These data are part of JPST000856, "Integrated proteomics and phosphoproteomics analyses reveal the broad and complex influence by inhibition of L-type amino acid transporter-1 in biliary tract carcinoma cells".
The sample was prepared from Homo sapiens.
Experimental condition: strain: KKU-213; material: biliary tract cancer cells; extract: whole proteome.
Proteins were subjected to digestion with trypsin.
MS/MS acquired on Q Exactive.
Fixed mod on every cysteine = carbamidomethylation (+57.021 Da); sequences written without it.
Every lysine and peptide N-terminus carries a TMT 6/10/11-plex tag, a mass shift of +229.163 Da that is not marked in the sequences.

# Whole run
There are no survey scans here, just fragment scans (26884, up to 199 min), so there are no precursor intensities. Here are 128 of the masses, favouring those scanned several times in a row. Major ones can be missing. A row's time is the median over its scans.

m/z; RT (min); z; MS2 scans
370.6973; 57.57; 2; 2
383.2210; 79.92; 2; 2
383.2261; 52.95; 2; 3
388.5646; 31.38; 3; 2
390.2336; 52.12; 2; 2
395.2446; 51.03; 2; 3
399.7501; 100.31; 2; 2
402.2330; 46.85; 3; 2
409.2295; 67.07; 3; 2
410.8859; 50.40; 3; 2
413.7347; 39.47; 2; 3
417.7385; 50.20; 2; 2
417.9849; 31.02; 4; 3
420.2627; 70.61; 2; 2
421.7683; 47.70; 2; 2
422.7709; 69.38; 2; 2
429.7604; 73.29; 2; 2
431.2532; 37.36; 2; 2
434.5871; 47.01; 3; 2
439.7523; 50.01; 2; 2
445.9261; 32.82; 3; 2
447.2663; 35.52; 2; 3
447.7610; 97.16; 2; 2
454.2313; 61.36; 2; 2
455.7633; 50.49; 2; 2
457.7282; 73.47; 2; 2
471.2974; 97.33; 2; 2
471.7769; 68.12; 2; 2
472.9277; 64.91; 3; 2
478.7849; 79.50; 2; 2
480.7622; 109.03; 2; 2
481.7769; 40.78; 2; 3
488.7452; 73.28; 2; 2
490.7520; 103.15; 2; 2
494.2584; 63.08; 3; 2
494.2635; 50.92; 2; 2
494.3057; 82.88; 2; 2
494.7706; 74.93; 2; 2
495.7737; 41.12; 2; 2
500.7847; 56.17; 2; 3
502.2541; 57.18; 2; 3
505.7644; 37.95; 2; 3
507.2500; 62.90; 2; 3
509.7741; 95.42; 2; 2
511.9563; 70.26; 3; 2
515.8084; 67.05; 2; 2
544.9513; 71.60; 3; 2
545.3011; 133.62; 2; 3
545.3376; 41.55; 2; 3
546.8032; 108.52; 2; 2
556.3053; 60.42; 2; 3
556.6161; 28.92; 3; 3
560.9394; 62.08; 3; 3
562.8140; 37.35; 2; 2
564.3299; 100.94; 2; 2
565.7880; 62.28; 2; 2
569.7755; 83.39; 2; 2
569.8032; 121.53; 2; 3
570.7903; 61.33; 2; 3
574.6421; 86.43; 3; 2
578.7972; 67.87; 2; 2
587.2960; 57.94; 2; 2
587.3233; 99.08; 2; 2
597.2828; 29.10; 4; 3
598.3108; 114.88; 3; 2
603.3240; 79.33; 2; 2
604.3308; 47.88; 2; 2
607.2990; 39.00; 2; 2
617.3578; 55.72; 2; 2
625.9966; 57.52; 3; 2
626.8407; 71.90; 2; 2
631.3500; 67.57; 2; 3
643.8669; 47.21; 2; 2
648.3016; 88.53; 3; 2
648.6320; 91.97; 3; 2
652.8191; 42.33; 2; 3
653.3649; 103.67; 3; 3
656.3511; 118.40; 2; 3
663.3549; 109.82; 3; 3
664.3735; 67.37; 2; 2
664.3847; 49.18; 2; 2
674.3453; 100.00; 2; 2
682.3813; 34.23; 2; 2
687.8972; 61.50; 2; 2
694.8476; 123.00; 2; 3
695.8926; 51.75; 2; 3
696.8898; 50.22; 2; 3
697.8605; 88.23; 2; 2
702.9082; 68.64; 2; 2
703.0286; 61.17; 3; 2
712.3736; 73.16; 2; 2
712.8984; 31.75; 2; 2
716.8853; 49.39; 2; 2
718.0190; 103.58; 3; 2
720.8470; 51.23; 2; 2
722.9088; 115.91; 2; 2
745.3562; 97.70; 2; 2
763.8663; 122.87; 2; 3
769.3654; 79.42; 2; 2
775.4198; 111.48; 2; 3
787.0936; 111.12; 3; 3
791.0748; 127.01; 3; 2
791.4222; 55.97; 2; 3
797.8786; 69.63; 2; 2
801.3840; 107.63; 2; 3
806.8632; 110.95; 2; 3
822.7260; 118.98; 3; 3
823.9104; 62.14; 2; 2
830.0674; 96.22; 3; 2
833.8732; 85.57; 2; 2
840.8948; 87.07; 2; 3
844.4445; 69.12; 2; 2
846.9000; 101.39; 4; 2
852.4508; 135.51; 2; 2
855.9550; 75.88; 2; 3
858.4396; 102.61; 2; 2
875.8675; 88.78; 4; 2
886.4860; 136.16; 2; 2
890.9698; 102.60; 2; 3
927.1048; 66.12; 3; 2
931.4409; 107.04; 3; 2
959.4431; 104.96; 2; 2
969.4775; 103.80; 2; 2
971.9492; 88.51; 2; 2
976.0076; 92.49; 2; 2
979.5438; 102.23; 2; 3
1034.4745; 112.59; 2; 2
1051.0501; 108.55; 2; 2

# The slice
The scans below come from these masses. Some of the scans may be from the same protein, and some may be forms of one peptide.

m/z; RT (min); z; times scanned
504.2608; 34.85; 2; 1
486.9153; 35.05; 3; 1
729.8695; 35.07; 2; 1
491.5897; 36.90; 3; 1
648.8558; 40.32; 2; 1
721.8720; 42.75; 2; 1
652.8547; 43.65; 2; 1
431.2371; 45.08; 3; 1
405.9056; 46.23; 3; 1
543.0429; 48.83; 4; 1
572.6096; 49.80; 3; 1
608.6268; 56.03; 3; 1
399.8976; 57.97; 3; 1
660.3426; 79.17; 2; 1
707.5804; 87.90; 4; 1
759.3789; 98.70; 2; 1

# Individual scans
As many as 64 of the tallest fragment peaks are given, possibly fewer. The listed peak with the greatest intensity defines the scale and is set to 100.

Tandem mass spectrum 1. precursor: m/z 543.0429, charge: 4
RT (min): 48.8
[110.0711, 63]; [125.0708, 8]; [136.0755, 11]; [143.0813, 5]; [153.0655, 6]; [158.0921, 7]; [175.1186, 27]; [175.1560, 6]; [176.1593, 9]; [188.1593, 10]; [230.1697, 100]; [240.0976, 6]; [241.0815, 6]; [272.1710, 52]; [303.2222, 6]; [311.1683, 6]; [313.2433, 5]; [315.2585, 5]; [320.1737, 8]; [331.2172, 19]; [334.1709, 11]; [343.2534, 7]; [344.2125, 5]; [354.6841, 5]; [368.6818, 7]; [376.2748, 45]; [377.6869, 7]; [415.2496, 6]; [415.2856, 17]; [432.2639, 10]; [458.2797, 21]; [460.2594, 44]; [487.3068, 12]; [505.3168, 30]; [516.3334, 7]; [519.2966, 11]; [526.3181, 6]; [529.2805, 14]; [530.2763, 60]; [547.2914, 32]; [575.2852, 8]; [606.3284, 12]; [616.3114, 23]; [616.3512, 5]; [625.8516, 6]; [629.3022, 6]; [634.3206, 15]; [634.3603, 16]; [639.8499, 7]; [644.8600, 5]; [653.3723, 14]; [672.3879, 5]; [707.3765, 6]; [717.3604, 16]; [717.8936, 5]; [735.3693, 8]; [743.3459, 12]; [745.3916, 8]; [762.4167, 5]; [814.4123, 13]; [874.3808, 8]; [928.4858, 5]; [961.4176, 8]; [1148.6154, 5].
Peak annotations:
m/z 376.2748: y1 +K
m/z 505.3168: y2 +E
m/z 634.3603: y3 +E
m/z 762.4167: y4 +Q
m/z 653.3723: y7++ +GKE
m/z 717.8936: y8++ +E
m/z 331.2172: b1 +T
m/z 460.2594: b2 +E
m/z 547.2914: b3 +S
m/z 634.3206: b4 +S
m/z 735.3693: b5 +T
m/z 639.8499: b8++ +EGK
m/z 487.3068: y2-H2O
m/z 616.3512: y3-H2O
m/z 745.3916: y4-NH3
m/z 644.8600: y7-NH3++
m/z 529.2805: b3-H2O
m/z 616.3114: b4-H2O
m/z 717.3604: b5-H2O
m/z 303.2222: a1
m/z 432.2639: a2
m/z 519.2966: a3
m/z 606.3284: a4
m/z 707.3765: a5
m/z 672.3879: int(GKEQ)
m/z 230.1697: cleaved tag
Proposed sequence: TESSTEGKEQEEK, probability 99%
Protein: Matrin-3 (MATR3, P43243)
Apparently also in the isolation window: NADHSMNYQYR [z=3] - y1 175.1186, b2 415.2496, b3 530.2763, y4 629.3022, y5 743.3459, y6 874.3808, y7 961.4176

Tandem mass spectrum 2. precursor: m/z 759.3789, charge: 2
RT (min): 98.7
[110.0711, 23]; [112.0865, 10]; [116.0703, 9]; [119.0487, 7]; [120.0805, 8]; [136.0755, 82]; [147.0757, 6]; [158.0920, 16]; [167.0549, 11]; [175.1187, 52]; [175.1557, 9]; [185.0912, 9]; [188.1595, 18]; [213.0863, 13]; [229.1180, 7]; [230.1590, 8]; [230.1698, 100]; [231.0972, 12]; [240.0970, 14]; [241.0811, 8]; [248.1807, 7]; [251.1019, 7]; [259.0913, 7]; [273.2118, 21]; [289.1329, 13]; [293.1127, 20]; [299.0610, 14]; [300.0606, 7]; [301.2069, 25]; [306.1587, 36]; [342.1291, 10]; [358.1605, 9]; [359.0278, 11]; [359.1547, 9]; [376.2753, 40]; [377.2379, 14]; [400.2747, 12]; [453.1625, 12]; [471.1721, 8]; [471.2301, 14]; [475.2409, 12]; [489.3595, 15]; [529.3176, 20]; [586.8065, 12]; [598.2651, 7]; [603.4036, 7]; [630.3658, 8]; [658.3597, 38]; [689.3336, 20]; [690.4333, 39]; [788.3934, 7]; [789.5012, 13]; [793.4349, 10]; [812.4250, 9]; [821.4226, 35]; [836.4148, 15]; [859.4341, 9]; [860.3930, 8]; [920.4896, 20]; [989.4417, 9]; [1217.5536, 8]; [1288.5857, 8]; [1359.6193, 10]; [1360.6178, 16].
Peak annotations: none made
Proposed sequence: unidentified

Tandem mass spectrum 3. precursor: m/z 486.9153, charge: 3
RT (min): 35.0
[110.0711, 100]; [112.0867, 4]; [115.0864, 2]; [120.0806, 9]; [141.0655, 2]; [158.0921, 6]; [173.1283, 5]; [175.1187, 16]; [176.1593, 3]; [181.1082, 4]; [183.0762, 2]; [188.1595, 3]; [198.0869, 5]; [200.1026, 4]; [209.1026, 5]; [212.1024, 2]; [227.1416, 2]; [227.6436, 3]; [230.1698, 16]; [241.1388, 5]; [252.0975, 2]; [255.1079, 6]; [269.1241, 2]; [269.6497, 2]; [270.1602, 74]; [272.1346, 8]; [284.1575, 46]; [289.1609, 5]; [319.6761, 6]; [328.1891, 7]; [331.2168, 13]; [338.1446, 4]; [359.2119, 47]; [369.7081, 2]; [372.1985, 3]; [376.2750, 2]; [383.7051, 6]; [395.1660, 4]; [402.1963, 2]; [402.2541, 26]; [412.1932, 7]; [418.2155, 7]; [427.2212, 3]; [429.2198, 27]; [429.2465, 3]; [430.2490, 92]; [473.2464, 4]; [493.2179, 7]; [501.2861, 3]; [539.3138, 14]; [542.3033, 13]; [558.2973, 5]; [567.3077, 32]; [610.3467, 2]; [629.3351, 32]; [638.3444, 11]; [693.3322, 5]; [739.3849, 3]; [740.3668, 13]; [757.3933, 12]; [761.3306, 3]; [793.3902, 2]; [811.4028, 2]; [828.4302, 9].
Peak annotations:
m/z 175.1187: y1 +R
m/z 289.1609: y2 +N
m/z 493.2179: y4 +GM[Oxidation]
m/z 693.3322: y6 +SI
m/z 359.2119: b1 +E
m/z 430.2490: b2 +A
m/z 567.3077: b3 +H
m/z 284.1575: b3++
m/z 638.3444: b4 +A
m/z 319.6761: b4++
m/z 383.7051: b5++ +Q
m/z 427.2212: b6++ +S
m/z 158.0921: y1-NH3
m/z 272.1346: y2-NH3
m/z 372.1985: y3-CH4SO
m/z 429.2198: y4-CH4SO
m/z 542.3033: y5-CH4SO
m/z 629.3351: y6-CH4SO
m/z 757.3933: y7-CH4SO
m/z 402.1963: y7-H2O++
m/z 828.4302: y8-CH4SO
m/z 418.2155: b6-H2O++
m/z 331.2168: a1
m/z 402.2541: a2
m/z 539.3138: a3
m/z 610.3467: a4
m/z 181.1082: int(AH-CO)
m/z 200.1026: int(AQ)
m/z 209.1026: int(AH)
m/z 110.0711: imm. H
m/z 112.0867: imm. R-NH3
m/z 230.1698: cleaved tag
Proposed sequence: EAHAQSIGM[Oxidation]NR, probability 99%
Protein: DNA replication licensing factor MCM3 (MCM3, P25205)

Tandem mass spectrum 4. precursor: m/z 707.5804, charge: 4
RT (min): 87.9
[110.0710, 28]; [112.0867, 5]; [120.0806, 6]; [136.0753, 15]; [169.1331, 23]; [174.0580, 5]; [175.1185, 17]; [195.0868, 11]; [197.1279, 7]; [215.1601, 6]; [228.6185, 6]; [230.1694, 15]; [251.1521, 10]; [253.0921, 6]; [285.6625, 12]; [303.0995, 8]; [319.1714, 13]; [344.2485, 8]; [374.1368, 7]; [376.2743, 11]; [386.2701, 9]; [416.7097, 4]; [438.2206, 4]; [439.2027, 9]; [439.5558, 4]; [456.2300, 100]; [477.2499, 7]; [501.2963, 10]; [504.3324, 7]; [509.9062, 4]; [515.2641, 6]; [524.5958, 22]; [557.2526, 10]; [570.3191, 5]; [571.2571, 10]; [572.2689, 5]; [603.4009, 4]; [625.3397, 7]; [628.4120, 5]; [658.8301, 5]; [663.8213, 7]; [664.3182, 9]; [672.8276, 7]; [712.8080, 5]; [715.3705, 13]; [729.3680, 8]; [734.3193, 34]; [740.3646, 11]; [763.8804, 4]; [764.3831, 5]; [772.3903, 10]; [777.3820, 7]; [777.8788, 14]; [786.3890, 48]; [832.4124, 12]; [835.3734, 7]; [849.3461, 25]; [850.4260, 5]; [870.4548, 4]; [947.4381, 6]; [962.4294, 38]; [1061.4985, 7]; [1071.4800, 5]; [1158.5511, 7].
Peak annotations:
m/z 175.1185: y1 +R
m/z 319.1714: y3 +GS
m/z 456.2300: y4 +H
m/z 228.6185: y4++
m/z 571.2571: y5 +D
m/z 734.3193: y6 +Y
m/z 849.3461: y7 +D
m/z 962.4294: y8 +L
m/z 1061.4985: y9 +V
m/z 1158.5511: y10 +P
m/z 386.2701: b1 +R
m/z 501.2963: b2 +D
m/z 251.1521: b2++
m/z 835.3734: b12++
m/z 557.2526: b12+++
m/z 438.2206: y4-H2O
m/z 439.2027: y4-NH3
m/z 570.3191: b3-H3PO4
m/z 285.6625: b3-H3PO4++
m/z 832.4124: b5-H3PO4
m/z 416.7097: b5-H3PO4++
m/z 947.4381: b6-H3PO4
m/z 672.8276: b10-H3PO4++
m/z 712.8080: b10-H2O++
m/z 729.3680: b11-H3PO4++
m/z 786.3890: b12-H3PO4++
m/z 169.1331: int(PV-CO)
m/z 195.0868: int(HG)
m/z 197.1279: int(PV)
m/z 253.0921: int(DH)
m/z 110.0710: imm. H
m/z 112.0867: imm. R-NH3
m/z 120.0806: imm. F
m/z 136.0753: imm. Y
m/z 230.1694: cleaved tag
Proposed sequence: RDS[Phospho]FDDRGPSLNPVLDYDHGSR, probability 99%
Protein: Matrin-3 (MATR3, P43243)

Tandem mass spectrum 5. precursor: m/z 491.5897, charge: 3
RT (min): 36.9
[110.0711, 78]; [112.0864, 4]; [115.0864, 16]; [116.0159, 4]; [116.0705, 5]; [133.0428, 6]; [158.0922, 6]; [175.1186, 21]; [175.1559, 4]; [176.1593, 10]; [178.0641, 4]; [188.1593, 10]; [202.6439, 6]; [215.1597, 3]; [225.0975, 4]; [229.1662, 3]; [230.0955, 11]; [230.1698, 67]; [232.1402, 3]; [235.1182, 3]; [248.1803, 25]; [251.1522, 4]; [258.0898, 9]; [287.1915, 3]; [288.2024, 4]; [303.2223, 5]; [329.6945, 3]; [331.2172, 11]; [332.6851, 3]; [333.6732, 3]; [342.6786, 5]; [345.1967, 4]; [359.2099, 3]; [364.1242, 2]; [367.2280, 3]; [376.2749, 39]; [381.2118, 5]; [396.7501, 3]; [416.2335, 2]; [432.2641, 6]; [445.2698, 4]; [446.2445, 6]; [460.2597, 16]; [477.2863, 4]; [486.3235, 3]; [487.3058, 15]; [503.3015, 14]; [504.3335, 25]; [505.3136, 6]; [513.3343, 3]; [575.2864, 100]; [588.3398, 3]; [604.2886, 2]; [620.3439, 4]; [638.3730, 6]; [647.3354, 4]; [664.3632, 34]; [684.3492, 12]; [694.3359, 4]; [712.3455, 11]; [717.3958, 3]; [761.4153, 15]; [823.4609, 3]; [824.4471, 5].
Peak annotations:
m/z 376.2749: y1 +K
m/z 504.3335: y2 +Q
m/z 664.3632: y3 +C
m/z 332.6851: y3++
m/z 761.4153: y4 +P
m/z 381.2118: y4++
m/z 331.2172: b1 +T
m/z 460.2597: b2 +E
m/z 575.2864: b3 +D
m/z 712.3455: b4 +H
m/z 486.3235: y2-H2O
m/z 487.3058: y2-NH3
m/z 647.3354: y3-NH3
m/z 694.3359: b4-H2O
m/z 303.2223: a1
m/z 432.2641: a2
m/z 684.3492: a4
m/z 230.0955: int(PC-CO)
m/z 235.1182: int(HP)
m/z 258.0898: int(PC)
m/z 110.0711: imm. H
m/z 133.0428: imm. C(cam)
m/z 230.1698: cleaved tag
Proposed sequence: TEDHPCQK, probability 99%
Protein: DNA-directed RNA polymerase II subunit RPB9 (POLR2I, P36954)

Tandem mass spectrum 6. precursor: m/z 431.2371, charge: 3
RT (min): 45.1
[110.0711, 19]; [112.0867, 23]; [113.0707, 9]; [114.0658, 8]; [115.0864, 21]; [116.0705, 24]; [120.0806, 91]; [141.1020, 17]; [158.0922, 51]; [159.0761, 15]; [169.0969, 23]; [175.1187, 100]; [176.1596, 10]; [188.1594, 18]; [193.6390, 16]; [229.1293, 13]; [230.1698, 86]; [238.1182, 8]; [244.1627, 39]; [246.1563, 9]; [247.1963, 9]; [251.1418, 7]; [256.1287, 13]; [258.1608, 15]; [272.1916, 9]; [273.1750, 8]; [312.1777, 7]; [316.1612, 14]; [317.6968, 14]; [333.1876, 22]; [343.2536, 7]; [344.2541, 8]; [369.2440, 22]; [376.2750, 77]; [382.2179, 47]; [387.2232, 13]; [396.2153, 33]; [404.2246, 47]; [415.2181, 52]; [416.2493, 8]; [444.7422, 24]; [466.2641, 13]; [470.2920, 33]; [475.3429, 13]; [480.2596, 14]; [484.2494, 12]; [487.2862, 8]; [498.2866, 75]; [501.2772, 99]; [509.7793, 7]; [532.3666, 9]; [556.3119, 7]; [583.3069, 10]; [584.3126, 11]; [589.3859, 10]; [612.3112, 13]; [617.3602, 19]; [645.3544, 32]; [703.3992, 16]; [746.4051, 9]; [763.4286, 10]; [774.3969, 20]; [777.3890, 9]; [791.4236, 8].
Peak annotations:
m/z 175.1187: y1 +R
m/z 246.1563: y2 +A
m/z 333.1876: y3 +S
m/z 404.2246: y4 +A
m/z 501.2772: y5 +P
m/z 251.1418: y5++
m/z 777.3890: y7 +FE
m/z 193.6390: b1++ +R
m/z 258.1608: b2++ +E
m/z 791.4236: b4 +FE
m/z 396.2153: b4++
m/z 444.7422: b5++ +P
m/z 480.2596: b6++ +A
m/z 158.0922: y1-NH3
m/z 229.1293: y2-NH3
m/z 316.1612: y3-NH3
m/z 484.2494: y5-NH3
m/z 612.3112: y6-H2O
m/z 498.2866: b2-NH3
m/z 645.3544: b3-NH3
m/z 774.3969: b4-NH3
m/z 763.4286: a4
m/z 141.1020: int(PA-CO)
m/z 159.0761: int(AS)
m/z 169.0969: int(PA)
m/z 238.1182: int(PAS-H2O)
m/z 256.1287: int(PAS)
m/z 112.0867: imm. R-NH3
m/z 120.0806: imm. F
m/z 230.1698: cleaved tag
Proposed sequence: REFEPASAR, probability 99%
Protein: Ubiquitin carboxyl-terminal hydrolase 39 (USP39, Q53GS9)

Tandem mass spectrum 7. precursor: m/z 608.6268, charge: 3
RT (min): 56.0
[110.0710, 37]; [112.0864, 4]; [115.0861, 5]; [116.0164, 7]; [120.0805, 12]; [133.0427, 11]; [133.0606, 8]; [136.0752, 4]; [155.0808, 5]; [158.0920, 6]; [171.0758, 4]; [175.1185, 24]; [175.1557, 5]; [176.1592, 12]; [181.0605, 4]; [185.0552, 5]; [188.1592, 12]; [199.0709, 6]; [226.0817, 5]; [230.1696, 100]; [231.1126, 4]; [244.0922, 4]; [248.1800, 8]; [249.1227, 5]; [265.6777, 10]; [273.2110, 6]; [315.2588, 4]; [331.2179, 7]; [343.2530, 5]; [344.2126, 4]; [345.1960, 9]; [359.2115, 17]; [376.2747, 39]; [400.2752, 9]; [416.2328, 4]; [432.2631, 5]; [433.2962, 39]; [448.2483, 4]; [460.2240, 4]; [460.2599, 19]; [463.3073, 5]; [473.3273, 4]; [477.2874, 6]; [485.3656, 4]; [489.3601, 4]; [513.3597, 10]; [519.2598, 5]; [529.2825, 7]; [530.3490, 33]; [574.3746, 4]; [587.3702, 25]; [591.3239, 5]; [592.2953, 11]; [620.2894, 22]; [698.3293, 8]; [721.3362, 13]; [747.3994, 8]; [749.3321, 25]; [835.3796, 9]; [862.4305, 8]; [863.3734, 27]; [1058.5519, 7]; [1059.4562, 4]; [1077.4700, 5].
Peak annotations:
m/z 376.2747: y1 +K
m/z 433.2962: y2 +G
m/z 530.3490: y3 +P
m/z 265.6777: y3++
m/z 587.3702: y4 +G
m/z 747.3994: y5 +C
m/z 862.4305: y6 +D
m/z 359.2115: b1 +E
m/z 460.2599: b2 +T
m/z 620.2894: b3 +C
m/z 749.3321: b4 +E
m/z 863.3734: b5 +N
m/z 1077.4700: b7 +VD
m/z 1059.4562: b7-H2O
m/z 331.2179: a1
m/z 432.2631: a2
m/z 592.2953: a3
m/z 721.3362: a4
m/z 835.3796: a5
m/z 155.0808: int(GP)
m/z 226.0817: int(EN-H2O)
m/z 244.0922: int(EN)
m/z 133.0427: imm. C(cam)
m/z 230.1696: cleaved tag
Proposed sequence: ETCENVDCGPGK, probability 99%
Protein: Follistatin (FST, P19883)

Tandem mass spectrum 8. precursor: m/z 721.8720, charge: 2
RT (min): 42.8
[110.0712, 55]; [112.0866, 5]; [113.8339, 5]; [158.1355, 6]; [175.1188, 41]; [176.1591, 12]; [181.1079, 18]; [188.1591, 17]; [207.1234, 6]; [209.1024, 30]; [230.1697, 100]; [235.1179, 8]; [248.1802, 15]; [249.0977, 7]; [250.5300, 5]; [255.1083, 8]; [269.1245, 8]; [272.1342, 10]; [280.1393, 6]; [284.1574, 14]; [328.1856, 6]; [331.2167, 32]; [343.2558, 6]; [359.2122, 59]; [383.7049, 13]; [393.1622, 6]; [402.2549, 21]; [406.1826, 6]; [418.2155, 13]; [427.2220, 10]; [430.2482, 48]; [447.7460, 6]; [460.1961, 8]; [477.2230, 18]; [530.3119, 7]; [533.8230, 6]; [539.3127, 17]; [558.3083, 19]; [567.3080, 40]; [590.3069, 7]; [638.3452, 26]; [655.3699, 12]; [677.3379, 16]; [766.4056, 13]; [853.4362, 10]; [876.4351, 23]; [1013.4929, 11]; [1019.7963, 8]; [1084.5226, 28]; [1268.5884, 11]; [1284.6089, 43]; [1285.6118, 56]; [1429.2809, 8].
Relative to scan 3, the neutral mass is about 15.99 Da lighter. The peaks in common include that scan's b1, b2, b3, b4, b5++, b6++ and y1. Moved by the same mass: that scan's y4 to 477.2230, y6 to 677.3379.
Peak annotations:
m/z 175.1188: y1 +R
m/z 477.2230: y4 +GMN
m/z 590.3069: y5 +I
m/z 677.3379: y6 +S
m/z 876.4351: y8 +AQ
m/z 1013.4929: y9 +H
m/z 1084.5226: y10 +A
m/z 359.2122: b1 +E
m/z 430.2482: b2 +A
m/z 567.3080: b3 +H
m/z 638.3452: b4 +A
m/z 766.4056: b5 +Q
m/z 383.7049: b5++
m/z 853.4362: b6 +S
m/z 427.2220: b6++
m/z 272.1342: y2-NH3
m/z 460.1961: y4-NH3
m/z 418.2155: b6-H2O++
m/z 331.2167: a1
m/z 402.2549: a2
m/z 539.3127: a3
m/z 181.1079: int(AH-CO)
m/z 209.1024: int(AH)
m/z 280.1393: int(AHA)
m/z 110.0712: imm. H
m/z 112.0866: imm. R-NH3
m/z 230.1697: cleaved tag
Proposed sequence: EAHAQSIGMNR, probability 99%
Protein: DNA replication licensing factor MCM3 (MCM3, P25205)

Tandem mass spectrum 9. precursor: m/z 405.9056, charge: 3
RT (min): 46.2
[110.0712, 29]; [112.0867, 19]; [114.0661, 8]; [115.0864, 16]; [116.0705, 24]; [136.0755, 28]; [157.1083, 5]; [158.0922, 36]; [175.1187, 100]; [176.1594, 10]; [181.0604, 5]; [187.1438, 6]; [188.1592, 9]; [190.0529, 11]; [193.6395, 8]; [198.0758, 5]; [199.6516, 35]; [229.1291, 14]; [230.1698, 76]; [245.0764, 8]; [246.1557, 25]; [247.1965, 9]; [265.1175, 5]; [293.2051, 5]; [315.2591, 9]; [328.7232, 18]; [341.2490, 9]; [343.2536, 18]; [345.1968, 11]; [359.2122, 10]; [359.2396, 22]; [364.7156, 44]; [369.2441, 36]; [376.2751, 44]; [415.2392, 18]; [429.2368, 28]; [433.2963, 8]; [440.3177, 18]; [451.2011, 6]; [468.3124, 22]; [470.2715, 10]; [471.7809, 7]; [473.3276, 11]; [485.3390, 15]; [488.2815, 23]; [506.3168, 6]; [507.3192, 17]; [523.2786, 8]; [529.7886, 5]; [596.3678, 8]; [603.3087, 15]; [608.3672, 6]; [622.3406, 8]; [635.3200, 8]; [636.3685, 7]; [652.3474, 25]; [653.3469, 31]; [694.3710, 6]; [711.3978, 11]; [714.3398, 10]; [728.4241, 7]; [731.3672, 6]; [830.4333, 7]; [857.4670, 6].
Peak annotations:
m/z 175.1187: y1 +R
m/z 246.1557: y2 +A
m/z 359.2396: y3 +L
m/z 488.2815: y4 +E
m/z 603.3087: y5 +D
m/z 731.3672: y6 +Q
m/z 830.4333: y7 +V
m/z 193.6395: b1++ +R
m/z 485.3390: b2 +V
m/z 728.4241: b4 +QD
m/z 364.7156: b4++
m/z 857.4670: b5 +E
m/z 429.2368: b5++
m/z 157.1083: y1-H2O
m/z 158.0922: y1-NH3
m/z 229.1291: y2-NH3
m/z 470.2715: y4-H2O
m/z 714.3398: y6-NH3
m/z 468.3124: b2-NH3
m/z 596.3678: b3-NH3
m/z 711.3978: b4-NH3
m/z 112.0867: imm. R-NH3
m/z 230.1698: cleaved tag
Proposed sequence: RVQDELAR, probability 99%
Protein: E3 ubiquitin-protein ligase TRIM32 (TRIM32, Q13049)

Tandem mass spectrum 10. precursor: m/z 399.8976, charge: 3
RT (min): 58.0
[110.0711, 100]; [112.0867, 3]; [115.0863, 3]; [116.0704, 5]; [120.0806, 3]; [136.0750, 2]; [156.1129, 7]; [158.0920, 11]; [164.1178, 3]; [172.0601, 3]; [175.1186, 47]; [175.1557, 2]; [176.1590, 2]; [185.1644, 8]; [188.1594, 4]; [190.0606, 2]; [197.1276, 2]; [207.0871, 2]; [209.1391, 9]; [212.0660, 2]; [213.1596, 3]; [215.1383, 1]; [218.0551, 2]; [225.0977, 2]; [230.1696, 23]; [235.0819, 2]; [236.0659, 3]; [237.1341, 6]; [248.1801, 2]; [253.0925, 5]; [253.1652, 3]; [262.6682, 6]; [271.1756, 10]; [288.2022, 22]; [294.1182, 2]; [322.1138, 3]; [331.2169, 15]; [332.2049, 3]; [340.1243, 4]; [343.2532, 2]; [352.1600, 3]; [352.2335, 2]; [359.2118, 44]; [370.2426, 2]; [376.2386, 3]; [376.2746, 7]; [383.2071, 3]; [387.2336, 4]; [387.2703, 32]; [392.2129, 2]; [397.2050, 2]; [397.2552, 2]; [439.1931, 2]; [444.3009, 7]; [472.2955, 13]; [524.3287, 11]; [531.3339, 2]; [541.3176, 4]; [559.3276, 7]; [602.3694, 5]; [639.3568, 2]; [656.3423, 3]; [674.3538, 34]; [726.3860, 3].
Peak annotations:
m/z 175.1186: y1 +R
m/z 288.2022: y2 +L
m/z 387.2703: y3 +V
m/z 524.3287: y4 +H
m/z 262.6682: y4++
m/z 639.3568: y5 +D
m/z 726.3860: y6 +S
m/z 359.2118: b1 +E
m/z 472.2955: b2 +I
m/z 559.3276: b3 +S
m/z 674.3538: b4 +D
m/z 158.0920: y1-NH3
m/z 271.1756: y2-NH3
m/z 370.2426: y3-NH3
m/z 541.3176: b3-H2O
m/z 656.3423: b4-H2O
m/z 397.2050: b5-H2O++
m/z 331.2169: a1
m/z 444.3009: a2
m/z 531.3339: a3
m/z 185.1644: int(VL-CO)
m/z 209.1391: int(HV-CO)
m/z 213.1596: int(VL)
m/z 225.0977: int(DH-CO)
m/z 237.1341: int(HV)
m/z 253.0925: int(DH)
m/z 322.1138: int(SDH-H2O)
m/z 340.1243: int(SDH)
m/z 352.1600: int(DHV)
m/z 439.1931: int(SDHV)
m/z 110.0711: imm. H
m/z 112.0867: imm. R-NH3
m/z 230.1696: cleaved tag
Proposed sequence: EISDHVLR, probability 99%
Protein: DNA replication licensing factor MCM3 (MCM3, P25205)

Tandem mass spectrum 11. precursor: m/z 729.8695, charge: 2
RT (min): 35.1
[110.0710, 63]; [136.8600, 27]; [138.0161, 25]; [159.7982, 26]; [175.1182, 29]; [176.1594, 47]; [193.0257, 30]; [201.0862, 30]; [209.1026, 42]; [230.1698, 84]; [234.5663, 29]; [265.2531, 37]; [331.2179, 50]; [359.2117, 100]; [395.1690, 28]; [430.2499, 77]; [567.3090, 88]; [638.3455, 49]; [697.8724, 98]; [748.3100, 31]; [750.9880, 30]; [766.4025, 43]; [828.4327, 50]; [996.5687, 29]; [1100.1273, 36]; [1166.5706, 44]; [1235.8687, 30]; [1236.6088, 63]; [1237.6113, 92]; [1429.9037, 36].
Same neutral mass as scan 3, at another charge and at about the same time. Recurring here: that scan's b1, b2, b3, b4 and y1.
Peak annotations:
m/z 175.1182: y1 +R
m/z 359.2117: b1 +E
m/z 430.2499: b2 +A
m/z 567.3090: b3 +H
m/z 638.3455: b4 +A
m/z 766.4025: b5 +Q
m/z 828.4327: y8-CH4SO
m/z 331.2179: a1
m/z 697.8724: parent-CH4SO++
m/z 110.0710: imm. H
m/z 230.1698: cleaved tag
Proposed sequence: EAHAQSIGM[Oxidation]NR, probability 99%
Protein: DNA replication licensing factor MCM3 (MCM3, P25205)

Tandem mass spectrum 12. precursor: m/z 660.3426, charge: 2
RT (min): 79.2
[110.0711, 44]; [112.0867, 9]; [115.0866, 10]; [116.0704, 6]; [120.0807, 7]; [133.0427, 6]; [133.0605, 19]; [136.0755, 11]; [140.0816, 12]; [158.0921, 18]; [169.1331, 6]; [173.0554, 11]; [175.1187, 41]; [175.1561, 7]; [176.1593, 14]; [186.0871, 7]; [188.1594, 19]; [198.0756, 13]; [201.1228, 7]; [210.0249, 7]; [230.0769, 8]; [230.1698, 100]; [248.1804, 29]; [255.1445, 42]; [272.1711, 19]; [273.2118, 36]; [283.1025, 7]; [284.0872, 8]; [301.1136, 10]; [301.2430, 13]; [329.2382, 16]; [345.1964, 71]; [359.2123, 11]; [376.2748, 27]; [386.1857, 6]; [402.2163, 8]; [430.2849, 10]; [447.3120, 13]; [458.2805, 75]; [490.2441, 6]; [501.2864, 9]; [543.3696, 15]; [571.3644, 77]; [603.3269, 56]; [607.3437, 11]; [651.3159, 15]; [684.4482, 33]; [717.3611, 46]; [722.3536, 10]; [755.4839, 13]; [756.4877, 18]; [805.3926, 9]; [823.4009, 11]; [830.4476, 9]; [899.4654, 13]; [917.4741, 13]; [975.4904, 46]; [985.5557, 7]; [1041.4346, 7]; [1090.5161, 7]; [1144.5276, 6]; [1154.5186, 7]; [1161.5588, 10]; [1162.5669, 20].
Peak annotations:
m/z 175.1187: y1 +R
m/z 272.1711: y2 +P
m/z 490.2441: y4 +SM
m/z 603.3269: y5 +L
m/z 975.4904: y9
m/z 345.1964: b1 +N[Deamidated]
m/z 402.2163: b2 +G
m/z 501.2864: b3 +V
m/z 717.3611: b5 +TD
m/z 830.4476: b6 +L
m/z 917.4741: b7 +S
m/z 158.0921: y1-NH3
m/z 255.1445: y2-NH3
m/z 386.1857: y3-NH3
m/z 899.4654: b7-H2O
m/z 112.0867: imm. R-NH3
m/z 230.1698: cleaved tag
Proposed sequence: N[Deamidated]GVTDLSMPR, probability 99%
Protein: ADP-ribose glycohydrolase OARD1 (OARD1, Q9Y530)

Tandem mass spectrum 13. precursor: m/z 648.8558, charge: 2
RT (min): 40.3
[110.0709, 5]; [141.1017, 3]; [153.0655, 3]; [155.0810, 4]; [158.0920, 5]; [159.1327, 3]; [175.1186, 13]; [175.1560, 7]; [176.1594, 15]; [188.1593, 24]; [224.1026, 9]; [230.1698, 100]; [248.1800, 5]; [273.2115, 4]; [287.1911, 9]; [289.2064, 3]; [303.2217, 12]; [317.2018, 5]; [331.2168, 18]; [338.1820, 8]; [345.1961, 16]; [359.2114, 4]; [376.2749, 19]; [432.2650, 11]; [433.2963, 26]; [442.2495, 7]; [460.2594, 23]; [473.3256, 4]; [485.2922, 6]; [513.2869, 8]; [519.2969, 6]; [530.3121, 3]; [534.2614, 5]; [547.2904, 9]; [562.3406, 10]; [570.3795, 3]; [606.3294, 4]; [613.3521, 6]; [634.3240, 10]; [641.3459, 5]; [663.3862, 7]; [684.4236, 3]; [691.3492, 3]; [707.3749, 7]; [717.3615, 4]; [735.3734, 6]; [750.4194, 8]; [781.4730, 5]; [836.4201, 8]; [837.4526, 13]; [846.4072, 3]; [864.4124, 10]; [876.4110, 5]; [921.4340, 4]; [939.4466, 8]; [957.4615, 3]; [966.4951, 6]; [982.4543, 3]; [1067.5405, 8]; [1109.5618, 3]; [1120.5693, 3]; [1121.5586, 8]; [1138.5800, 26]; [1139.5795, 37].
Relative to scan 1, this peptide measures about 872.45 Da lighter. Shared peaks include that scan's b1, b2, b3, b4, b5 and y1.
Peak annotations:
m/z 376.2749: y1 +K
m/z 433.2963: y2 +G
m/z 562.3406: y3 +E
m/z 663.3862: y4 +T
m/z 750.4194: y5 +S
m/z 837.4526: y6 +S
m/z 966.4951: y7 +E
m/z 331.2168: b1 +T
m/z 460.2594: b2 +E
m/z 547.2904: b3 +S
m/z 634.3240: b4 +S
m/z 735.3734: b5 +T
m/z 864.4124: b6 +E
m/z 921.4340: b7 +G
m/z 442.2495: b2-H2O
m/z 717.3615: b5-H2O
m/z 846.4072: b6-H2O
m/z 303.2217: a1
m/z 432.2650: a2
m/z 519.2969: a3
m/z 606.3294: a4
m/z 707.3749: a5
m/z 836.4201: a6
m/z 230.1698: cleaved tag
Proposed sequence: TESSTEGK, probability 99%
Protein: Matrin-3 (MATR3, P43243)

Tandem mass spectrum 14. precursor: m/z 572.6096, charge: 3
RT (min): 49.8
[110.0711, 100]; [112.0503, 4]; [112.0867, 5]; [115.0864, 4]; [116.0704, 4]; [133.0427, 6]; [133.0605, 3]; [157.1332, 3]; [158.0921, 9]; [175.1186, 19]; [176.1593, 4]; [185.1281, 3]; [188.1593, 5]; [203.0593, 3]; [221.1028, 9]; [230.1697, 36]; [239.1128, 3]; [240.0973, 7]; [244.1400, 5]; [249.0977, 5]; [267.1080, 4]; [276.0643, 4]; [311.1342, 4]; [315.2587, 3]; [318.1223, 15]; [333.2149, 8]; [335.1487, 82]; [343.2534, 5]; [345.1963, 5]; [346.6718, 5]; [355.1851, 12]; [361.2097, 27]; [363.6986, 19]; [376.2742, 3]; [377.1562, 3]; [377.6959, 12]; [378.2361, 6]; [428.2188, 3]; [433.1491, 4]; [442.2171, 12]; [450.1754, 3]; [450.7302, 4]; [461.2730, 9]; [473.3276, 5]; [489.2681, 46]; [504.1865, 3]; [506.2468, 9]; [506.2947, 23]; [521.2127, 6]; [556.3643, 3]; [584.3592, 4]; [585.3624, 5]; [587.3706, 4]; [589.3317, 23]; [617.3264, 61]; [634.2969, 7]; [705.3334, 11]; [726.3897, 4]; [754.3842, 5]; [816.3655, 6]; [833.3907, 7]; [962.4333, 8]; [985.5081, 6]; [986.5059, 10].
Peak annotations:
m/z 175.1186: y1 +R
m/z 335.1487: y2 +C
m/z 450.1754: y3 +D
m/z 521.2127: y4 +A
m/z 634.2969: y5 +L
m/z 705.3334: y6 +A
m/z 833.3907: y7 +Q
m/z 962.4333: y8 +E
m/z 361.2097: b1 +M
m/z 489.2681: b2 +Q
m/z 617.3264: b3 +Q
m/z 754.3842: b4 +H
m/z 377.6959: b4++
m/z 442.2171: b5++ +E
m/z 506.2468: b6++ +Q
m/z 158.0921: y1-NH3
m/z 318.1223: y2-NH3
m/z 433.1491: y3-NH3
m/z 504.1865: y4-NH3
m/z 816.3655: y7-NH3
m/z 333.2149: a1
m/z 461.2730: a2
m/z 589.3317: a3
m/z 726.3897: a4
m/z 157.1332: int(AL-CO)
m/z 185.1281: int(AL)
m/z 239.1128: int(HE-CO)
m/z 249.0977: int(HE-H2O)
m/z 267.1080: int(HE)
m/z 276.0643: int(DC)
m/z 110.0711: imm. H
m/z 112.0867: imm. R-NH3
m/z 133.0427: imm. C(cam)
m/z 230.1697: cleaved tag
Proposed sequence: MQQHEQALADCR, probability 99%
Protein: E3 ubiquitin-protein ligase CHIP (STUB1, Q9UNE7)

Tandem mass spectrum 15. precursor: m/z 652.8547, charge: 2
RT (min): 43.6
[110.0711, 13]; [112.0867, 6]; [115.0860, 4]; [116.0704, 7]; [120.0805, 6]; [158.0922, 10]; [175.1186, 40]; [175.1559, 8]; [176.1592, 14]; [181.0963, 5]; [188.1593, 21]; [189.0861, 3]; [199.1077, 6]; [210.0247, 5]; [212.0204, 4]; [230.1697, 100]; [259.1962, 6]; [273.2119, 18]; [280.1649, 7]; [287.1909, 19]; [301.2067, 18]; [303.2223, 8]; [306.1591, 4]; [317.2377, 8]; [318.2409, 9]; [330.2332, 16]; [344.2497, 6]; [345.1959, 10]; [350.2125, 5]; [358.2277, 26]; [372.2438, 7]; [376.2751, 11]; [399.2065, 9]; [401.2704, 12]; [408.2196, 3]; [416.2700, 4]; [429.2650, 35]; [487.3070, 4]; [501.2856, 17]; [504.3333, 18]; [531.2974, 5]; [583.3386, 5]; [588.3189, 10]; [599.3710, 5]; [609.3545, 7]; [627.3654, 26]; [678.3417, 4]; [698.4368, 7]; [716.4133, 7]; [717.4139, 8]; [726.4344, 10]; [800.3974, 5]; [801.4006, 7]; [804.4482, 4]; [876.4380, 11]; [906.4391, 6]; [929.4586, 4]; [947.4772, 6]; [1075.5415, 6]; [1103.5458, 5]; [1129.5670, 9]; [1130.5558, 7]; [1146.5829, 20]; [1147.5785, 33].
Peak annotations:
m/z 175.1186: y1 +R
m/z 678.3417: y6
m/z 876.4380: y8 +PT
m/z 947.4772: y9 +A
m/z 287.1909: b1 +G
m/z 358.2277: b2 +A
m/z 429.2650: b3 +A
m/z 627.3654: b5 +PT
m/z 726.4344: b6 +V
m/z 158.0922: y1-NH3
m/z 929.4586: y9-H2O
m/z 609.3545: b5-H2O
m/z 259.1962: a1
m/z 330.2332: a2
m/z 401.2704: a3
m/z 599.3710: a5
m/z 698.4368: a6
m/z 112.0867: imm. R-NH3
m/z 230.1697: cleaved tag
Proposed sequence: GAAPTVTSSER, probability 99%
Protein: Methyl-CpG-binding domain protein 4 (MBD4, O95243)
Apparently also in the isolation window: AAESPDQK [z=2] - b2 372.2438, y1 376.2751, b3 501.2856, y2 504.3333, b4 588.3189, y4 716.4133, b6 800.3974

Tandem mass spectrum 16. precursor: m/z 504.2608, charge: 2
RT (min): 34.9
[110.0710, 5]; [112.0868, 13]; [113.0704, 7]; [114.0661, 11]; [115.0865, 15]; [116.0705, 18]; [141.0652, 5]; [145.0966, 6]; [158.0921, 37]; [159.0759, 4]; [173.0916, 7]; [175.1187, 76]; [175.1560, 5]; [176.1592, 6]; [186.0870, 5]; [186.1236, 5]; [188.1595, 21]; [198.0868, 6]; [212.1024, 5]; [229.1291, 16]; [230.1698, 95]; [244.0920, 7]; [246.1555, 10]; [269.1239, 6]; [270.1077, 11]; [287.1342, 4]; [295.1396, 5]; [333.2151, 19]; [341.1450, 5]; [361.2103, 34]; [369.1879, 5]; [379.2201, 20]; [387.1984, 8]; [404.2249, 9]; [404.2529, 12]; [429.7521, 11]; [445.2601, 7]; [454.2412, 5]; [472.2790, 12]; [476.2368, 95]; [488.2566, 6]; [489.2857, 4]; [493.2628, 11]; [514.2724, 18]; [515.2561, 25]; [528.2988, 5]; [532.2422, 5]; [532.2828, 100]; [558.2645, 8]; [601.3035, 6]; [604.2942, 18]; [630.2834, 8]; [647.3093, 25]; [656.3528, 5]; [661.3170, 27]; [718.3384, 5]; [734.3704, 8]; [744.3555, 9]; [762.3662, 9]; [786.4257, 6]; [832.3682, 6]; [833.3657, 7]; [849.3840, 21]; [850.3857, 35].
Peak annotations:
m/z 175.1187: y1 +R
m/z 246.1555: y2 +A
m/z 404.2249: y4 +GT
m/z 532.2828: y5 +Q
m/z 647.3093: y6 +N[Deamidated]
m/z 361.2103: b1 +M
m/z 476.2368: b2 +N[Deamidated]
m/z 604.2942: b3 +Q
m/z 661.3170: b4 +G
m/z 762.3662: b5 +T
m/z 158.0921: y1-NH3
m/z 229.1291: y2-NH3
m/z 387.1984: y4-NH3
m/z 514.2724: y5-H2O
m/z 515.2561: y5-NH3
m/z 630.2834: y6-NH3
m/z 744.3555: b5-H2O
m/z 333.2151: a1
m/z 734.3704: a5
m/z 141.0652: int(GT-H2O)
m/z 145.0966: int(TA-CO)
m/z 159.0759: int(GT)
m/z 173.0916: int(TA)
m/z 186.0870: int(QG)
m/z 244.0920: int(N[Deamidated]Q)
m/z 269.1239: int(QGT-H2O)
m/z 287.1342: int(QGT)
m/z 112.0868: imm. R-NH3
m/z 230.1698: cleaved tag
Proposed sequence: MN[Deamidated]QGTAR, probability 99%
Protein: Matrin-3 (MATR3, P43243)

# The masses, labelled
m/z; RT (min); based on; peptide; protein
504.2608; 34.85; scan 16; MN[Deamidated]QGTAR; MATR3
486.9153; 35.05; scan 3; EAHAQSIGM[Oxidation]NR; MCM3
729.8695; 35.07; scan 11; EAHAQSIGM[Oxidation]NR; MCM3
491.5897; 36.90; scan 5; TEDHPCQK; POLR2I
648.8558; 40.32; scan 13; TESSTEGK; MATR3
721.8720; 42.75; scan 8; EAHAQSIGMNR; MCM3
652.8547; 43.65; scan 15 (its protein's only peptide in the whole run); GAAPTVTSSER; MBD4 (rests on one peptide)
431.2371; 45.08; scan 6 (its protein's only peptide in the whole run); REFEPASAR; USP39 (rests on one peptide)
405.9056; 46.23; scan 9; RVQDELAR; TRIM32
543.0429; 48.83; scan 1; TESSTEGKEQEEK; MATR3
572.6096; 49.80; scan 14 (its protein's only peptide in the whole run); MQQHEQALADCR; STUB1 (rests on one peptide)
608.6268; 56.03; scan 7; ETCENVDCGPGK; FST
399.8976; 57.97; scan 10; EISDHVLR; MCM3
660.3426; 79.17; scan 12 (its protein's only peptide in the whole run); N[Deamidated]GVTDLSMPR; OARD1 (rests on one peptide)
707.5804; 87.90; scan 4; RDS[Phospho]FDDRGPSLNPVLDYDHGSR; MATR3
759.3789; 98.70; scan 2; not assigned; -

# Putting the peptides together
- Scans 1, 4, 13 and 16: 4 peptides of Matrin-3 (MATR3, P43243). These scans cover residues 45-51, 186-207 and 618-630 of its 847 residues.
- Scans 3, 8, 10 and 11: 2 peptides of DNA replication licensing factor MCM3 (MCM3, P25205). These scans cover residues 496-503 and 757-767 of its 808 residues.